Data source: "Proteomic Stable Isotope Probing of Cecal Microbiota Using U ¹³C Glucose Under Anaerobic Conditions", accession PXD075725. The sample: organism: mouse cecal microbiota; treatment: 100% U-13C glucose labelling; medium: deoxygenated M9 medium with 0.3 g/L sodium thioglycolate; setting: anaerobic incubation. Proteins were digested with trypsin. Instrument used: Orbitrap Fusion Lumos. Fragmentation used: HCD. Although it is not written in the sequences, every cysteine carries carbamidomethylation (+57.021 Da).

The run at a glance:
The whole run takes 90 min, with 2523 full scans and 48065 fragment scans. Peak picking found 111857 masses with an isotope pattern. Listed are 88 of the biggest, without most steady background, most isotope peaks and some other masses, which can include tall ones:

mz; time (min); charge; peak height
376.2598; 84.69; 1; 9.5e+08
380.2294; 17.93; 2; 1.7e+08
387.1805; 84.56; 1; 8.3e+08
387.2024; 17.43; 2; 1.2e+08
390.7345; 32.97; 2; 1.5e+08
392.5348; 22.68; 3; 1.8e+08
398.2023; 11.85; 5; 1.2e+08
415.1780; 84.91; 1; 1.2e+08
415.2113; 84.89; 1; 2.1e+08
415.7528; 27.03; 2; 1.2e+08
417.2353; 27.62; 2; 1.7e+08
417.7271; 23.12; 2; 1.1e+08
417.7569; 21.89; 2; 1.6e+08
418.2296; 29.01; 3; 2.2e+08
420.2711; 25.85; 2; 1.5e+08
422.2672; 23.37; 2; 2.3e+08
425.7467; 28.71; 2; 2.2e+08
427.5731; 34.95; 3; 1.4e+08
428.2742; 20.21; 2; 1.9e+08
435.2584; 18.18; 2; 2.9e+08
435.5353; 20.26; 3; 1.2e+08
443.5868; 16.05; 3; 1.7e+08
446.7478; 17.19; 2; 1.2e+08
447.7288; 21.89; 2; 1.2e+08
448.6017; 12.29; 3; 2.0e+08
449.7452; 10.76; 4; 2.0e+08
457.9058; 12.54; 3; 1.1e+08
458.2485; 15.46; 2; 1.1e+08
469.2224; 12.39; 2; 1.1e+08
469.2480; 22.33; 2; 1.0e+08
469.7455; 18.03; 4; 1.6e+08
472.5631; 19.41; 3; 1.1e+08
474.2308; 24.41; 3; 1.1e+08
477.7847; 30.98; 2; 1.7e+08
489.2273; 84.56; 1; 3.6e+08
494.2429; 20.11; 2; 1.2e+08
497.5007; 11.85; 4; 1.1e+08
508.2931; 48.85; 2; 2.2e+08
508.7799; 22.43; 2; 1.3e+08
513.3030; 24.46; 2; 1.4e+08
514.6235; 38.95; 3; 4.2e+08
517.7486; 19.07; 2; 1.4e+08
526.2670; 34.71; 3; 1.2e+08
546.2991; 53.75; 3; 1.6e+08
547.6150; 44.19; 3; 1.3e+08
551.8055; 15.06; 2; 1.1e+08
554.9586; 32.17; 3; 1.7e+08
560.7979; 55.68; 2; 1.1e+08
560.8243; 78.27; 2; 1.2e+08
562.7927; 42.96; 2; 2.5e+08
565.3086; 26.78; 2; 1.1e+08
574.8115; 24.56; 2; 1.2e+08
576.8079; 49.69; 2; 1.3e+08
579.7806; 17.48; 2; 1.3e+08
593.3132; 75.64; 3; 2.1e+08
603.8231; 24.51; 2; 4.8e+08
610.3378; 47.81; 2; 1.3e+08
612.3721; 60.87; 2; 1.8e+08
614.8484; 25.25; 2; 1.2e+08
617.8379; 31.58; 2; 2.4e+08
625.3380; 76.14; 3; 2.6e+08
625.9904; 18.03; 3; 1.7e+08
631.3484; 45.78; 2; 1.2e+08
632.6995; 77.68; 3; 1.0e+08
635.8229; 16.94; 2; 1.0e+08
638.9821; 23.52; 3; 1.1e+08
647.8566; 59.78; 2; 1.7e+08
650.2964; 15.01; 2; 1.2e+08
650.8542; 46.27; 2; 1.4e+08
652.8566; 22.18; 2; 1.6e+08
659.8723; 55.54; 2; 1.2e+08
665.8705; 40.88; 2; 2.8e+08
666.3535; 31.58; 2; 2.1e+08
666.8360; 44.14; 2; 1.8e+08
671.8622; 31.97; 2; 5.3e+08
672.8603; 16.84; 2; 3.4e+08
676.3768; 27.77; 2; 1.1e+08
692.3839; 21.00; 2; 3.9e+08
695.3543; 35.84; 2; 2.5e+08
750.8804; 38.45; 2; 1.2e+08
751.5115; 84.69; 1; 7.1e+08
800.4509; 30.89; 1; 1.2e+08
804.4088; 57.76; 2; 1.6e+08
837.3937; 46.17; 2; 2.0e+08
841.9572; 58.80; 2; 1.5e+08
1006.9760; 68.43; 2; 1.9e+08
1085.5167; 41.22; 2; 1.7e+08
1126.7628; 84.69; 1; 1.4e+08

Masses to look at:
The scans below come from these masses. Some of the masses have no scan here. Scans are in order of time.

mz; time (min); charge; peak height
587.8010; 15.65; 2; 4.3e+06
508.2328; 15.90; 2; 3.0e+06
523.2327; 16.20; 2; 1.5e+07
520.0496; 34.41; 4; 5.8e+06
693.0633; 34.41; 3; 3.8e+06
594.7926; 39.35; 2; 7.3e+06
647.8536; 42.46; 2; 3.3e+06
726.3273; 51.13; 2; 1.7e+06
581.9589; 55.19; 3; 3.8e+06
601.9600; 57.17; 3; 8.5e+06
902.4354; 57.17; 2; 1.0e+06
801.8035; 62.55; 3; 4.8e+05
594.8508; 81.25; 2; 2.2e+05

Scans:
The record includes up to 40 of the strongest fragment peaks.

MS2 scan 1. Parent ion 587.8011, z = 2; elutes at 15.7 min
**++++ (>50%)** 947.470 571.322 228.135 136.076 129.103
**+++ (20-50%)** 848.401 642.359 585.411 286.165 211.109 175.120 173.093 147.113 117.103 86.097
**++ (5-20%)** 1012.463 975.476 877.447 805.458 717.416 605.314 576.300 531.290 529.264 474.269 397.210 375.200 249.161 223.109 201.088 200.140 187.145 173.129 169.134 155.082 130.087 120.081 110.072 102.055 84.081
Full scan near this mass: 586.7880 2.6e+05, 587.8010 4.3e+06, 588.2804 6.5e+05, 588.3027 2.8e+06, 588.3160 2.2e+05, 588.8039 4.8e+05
Best match: VQVNESEIEK
ID confidence: very likely, 90%
Alternatives: none close
What each peak is:
147.113,y1
605.314,y5
848.401,y7
947.470,y8
228.135,b2
129.103,y1-18
130.087,y1-17
529.264,y9-18^2+
211.109,b2-17
200.140,a2
84.081,K-17 immonium
86.097,L/I immonium
102.055,E immonium

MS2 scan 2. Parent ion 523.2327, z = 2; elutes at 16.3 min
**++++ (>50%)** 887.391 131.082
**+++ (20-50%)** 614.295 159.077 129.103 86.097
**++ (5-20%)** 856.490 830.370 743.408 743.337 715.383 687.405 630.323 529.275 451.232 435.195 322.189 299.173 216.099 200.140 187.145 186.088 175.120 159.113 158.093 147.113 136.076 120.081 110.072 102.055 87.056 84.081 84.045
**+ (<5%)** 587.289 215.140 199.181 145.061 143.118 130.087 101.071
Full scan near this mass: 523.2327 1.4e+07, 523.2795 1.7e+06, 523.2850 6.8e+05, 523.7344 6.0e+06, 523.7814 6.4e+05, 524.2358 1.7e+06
Best match: SAGSEYEFR
ID confidence: near certain, 99%
Alternatives: none close
What each peak is:
175.120,y1
322.189,y2
451.232,y3
614.295,y4
743.337,y5
830.370,y6
887.391,y7
159.077,b2
216.099,b3
158.093,y1-17
435.195,y7-18^2+
131.082,a2
145.061,int(GS)
84.045,E-18 immonium
102.055,E immonium
120.081,F immonium
136.076,Y immonium

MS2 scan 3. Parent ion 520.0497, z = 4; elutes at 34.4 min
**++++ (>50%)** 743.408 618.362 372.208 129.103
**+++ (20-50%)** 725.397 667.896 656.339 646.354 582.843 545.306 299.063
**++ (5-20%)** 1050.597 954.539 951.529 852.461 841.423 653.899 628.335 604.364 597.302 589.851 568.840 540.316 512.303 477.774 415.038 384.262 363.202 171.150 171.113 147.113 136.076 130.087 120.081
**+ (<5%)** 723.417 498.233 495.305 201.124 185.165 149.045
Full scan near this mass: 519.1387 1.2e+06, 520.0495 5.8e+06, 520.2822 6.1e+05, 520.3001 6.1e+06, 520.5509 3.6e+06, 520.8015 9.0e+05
Best match: GVKVEDLGRPIAVPTGNQVK
ID confidence: near certain, 99%
Alternatives: none close
What each peak is:
147.113,y1
545.306,y5
646.354,y6
743.408,y7
372.208,y7^2+
384.262,b4
628.335,b6
954.539,b9
477.774,b9^2+
582.843,b11^2+
618.362,b12^2+
667.896,b13^2+
130.087,y1-17
725.397,y7-18
363.202,y7-18^2+
129.103,a2
171.113,int(LG)
498.233,int(PTGNQ)
597.302,int(PTGNQV)

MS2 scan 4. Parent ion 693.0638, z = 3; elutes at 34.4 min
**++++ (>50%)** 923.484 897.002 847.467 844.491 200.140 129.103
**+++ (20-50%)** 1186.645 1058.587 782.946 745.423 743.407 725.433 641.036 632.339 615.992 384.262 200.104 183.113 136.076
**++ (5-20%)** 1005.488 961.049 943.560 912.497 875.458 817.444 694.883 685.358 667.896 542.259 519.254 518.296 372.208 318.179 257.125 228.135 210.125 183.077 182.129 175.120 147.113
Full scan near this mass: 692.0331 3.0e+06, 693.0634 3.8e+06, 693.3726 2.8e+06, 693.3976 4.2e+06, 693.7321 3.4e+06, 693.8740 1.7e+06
Same neutral mass as scan 3, in a different charge state and at about the same time. The peaks in common include that scan's b4, b13^2+, y1, y7 and y7^2+.
Best match: GVKVEDLGRPIAVPTGNQVK
ID confidence: very likely, 90%
Alternatives: none close
What each peak is:
147.113,y1
743.407,y7
372.208,y7^2+
725.433,y14^2+
782.946,y15^2+
847.467,y16^2+
897.002,y17^2+
961.049,y18^2+
641.036,y18^3+
384.262,b4
667.896,b13^2+
129.103,a2
Probable co-eluting peptide: AQGADVVIIDTAGR, charge 2, m/z 693.37; its peaks: y1 175.120, b2 200.104, b3 257.125, y5 519.254, b6 542.259, y6 632.339, y7 745.423, y8 844.491, y9 943.560, y10 1058.587, y12 1186.645

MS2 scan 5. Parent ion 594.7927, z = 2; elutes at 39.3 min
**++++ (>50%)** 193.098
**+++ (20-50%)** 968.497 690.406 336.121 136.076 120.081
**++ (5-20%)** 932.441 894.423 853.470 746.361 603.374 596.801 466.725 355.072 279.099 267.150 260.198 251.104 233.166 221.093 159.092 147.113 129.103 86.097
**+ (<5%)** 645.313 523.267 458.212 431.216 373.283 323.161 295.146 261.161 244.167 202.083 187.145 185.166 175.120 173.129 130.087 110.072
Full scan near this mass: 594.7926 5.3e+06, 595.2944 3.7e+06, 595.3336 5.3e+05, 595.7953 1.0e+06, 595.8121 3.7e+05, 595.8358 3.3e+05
Best match: GYDYSTELLK
ID confidence: near certain, 99%
Alternatives: none close
What each peak is:
147.113,y1
260.198,y2
373.283,y3
603.374,y5
690.406,y6
853.470,y7
968.497,y8
221.093,b2
336.121,b3
129.103,y1-18
130.087,y1-17
193.098,a2
251.104,int(YS)
279.099,int(YD)
431.216,int(STEL)
86.097,L/I immonium
136.076,Y immonium

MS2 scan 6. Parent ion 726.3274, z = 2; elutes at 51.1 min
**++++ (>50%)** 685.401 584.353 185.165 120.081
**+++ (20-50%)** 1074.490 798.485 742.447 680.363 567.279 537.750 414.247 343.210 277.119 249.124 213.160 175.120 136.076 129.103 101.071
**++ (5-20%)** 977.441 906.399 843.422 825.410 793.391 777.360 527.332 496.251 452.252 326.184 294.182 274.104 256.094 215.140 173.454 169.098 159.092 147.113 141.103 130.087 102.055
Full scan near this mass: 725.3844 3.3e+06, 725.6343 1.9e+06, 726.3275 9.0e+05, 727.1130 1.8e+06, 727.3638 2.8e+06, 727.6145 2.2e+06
Best match: FETPAEYEYFR
ID confidence: near certain, 99%
Alternatives: none close
What each peak is:
175.120,y1
777.360,y5
906.399,y6
977.441,y7
1074.490,y8
537.750,y8^2+
277.119,b2
249.124,a2
102.055,E immonium
120.081,F immonium
136.076,Y immonium

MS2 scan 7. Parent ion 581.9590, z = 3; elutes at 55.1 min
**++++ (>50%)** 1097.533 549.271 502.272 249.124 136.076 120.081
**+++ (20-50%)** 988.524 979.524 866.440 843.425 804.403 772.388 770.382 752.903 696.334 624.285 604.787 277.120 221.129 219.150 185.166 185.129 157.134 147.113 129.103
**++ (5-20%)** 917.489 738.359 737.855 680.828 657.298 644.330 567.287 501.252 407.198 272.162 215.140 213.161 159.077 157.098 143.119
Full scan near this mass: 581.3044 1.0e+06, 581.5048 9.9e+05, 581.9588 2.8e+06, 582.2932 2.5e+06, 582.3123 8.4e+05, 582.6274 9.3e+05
Best match: VGLTFEPEDIHVMEK
ID confidence: very likely, 90%
Alternatives: none close
What each peak is:
147.113,y1
407.198,y3
1097.533,y9
549.271,y9^2+
737.855,y12^2+
157.098,b2
604.787,y10-18^2+
129.103,a2
272.162,int(GLT)
120.081,F immonium
738.359,y12^2+ isotope
Probable co-eluting peptide: TGVDSLAIAIGTSHGAFK, charge 3, m/z 582.31; its peaks: b2 159.077, b7 644.330, y8 804.403, y9 917.489, y10 988.524

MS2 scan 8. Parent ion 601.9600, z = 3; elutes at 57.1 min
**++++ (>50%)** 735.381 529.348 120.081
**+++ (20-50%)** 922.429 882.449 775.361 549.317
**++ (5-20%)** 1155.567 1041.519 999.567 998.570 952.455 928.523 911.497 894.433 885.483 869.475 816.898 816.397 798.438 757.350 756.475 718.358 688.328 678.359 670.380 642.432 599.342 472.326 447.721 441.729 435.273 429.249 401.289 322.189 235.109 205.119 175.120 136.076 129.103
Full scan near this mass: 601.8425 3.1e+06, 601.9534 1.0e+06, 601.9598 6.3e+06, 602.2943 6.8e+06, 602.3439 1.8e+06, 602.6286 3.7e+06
Best match: ATTREESFFGENLFR
ID confidence: near certain, 99%
Alternatives: none close
What each peak is:
175.120,y1
322.189,y2
435.273,y3
549.317,y4
678.359,y5
735.381,y6
882.449,y7
441.729,y7^2+
816.397,y13^2+
688.328,b6
775.361,b7
922.429,b8
718.358,y6-17
757.350,b7-18
894.433,a8
235.109,int(SF)
120.081,F immonium
816.898,y13^2+ isotope

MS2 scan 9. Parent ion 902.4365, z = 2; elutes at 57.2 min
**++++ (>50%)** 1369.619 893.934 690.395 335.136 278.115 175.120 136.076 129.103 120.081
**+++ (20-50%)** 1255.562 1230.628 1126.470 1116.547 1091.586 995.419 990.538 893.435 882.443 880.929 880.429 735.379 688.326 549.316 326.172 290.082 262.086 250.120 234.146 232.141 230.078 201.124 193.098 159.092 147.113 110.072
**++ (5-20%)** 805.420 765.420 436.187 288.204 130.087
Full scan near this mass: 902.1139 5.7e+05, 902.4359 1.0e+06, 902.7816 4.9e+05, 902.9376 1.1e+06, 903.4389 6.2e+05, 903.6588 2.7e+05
The same neutral mass as scan 8, at another charge and at about the same time. Shared peaks include that scan's b6, y1, y4, y6 and y7.
Best match: ATTREESFFGENLFR
ID confidence: very likely, 90%
Alternatives: none close
What each peak is:
175.120,y1
549.316,y4
735.379,y6
882.443,y7
1116.547,y9
688.326,b6
1255.562,b11
1369.619,b12
893.435,precursor-18^2+
893.934,precursor-17^2+
120.081,F immonium

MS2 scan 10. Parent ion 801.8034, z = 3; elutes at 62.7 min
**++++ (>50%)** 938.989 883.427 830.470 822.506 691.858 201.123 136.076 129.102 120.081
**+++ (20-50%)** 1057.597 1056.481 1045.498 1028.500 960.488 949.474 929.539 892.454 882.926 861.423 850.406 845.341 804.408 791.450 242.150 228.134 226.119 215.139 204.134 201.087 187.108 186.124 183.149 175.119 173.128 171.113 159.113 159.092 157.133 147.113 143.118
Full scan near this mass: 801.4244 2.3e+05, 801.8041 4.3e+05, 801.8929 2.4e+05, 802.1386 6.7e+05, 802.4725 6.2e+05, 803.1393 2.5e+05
Best match: IGKAPIEIPAGVTVQVNGNVVTVK
ID confidence: very likely, 90%
Alternatives: none close
What each peak is:
147.113,y1
830.470,y8
929.539,y9
1057.597,y10
791.450,y16^2+
171.113,b2
822.506,b8
129.102,y1-18
215.139,y4-17^2+
143.118,a2
226.119,int(PAG)
228.134,int(AGV)

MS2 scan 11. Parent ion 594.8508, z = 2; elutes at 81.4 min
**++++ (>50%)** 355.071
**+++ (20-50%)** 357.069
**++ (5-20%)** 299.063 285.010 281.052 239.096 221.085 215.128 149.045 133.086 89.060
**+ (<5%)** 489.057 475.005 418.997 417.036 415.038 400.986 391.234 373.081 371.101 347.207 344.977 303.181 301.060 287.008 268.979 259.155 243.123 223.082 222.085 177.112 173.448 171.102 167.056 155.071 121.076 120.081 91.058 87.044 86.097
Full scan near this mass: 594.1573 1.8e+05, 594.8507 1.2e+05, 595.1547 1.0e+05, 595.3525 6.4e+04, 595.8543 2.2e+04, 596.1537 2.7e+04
Best match: not identified

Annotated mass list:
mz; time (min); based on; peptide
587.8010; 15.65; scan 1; VQVNESEIEK
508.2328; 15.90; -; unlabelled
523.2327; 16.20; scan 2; SAGSEYEFR
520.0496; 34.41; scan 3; GVKVEDLGRPIAVPTGNQVK
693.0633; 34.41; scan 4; GVKVEDLGRPIAVPTGNQVK
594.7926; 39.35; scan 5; GYDYSTELLK
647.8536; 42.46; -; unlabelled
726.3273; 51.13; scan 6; FETPAEYEYFR
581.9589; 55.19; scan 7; VGLTFEPEDIHVMEK
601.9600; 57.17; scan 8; ATTREESFFGENLFR
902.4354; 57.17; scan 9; ATTREESFFGENLFR
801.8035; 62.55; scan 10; IGKAPIEIPAGVTVQVNGNVVTVK
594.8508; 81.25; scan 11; unlabelled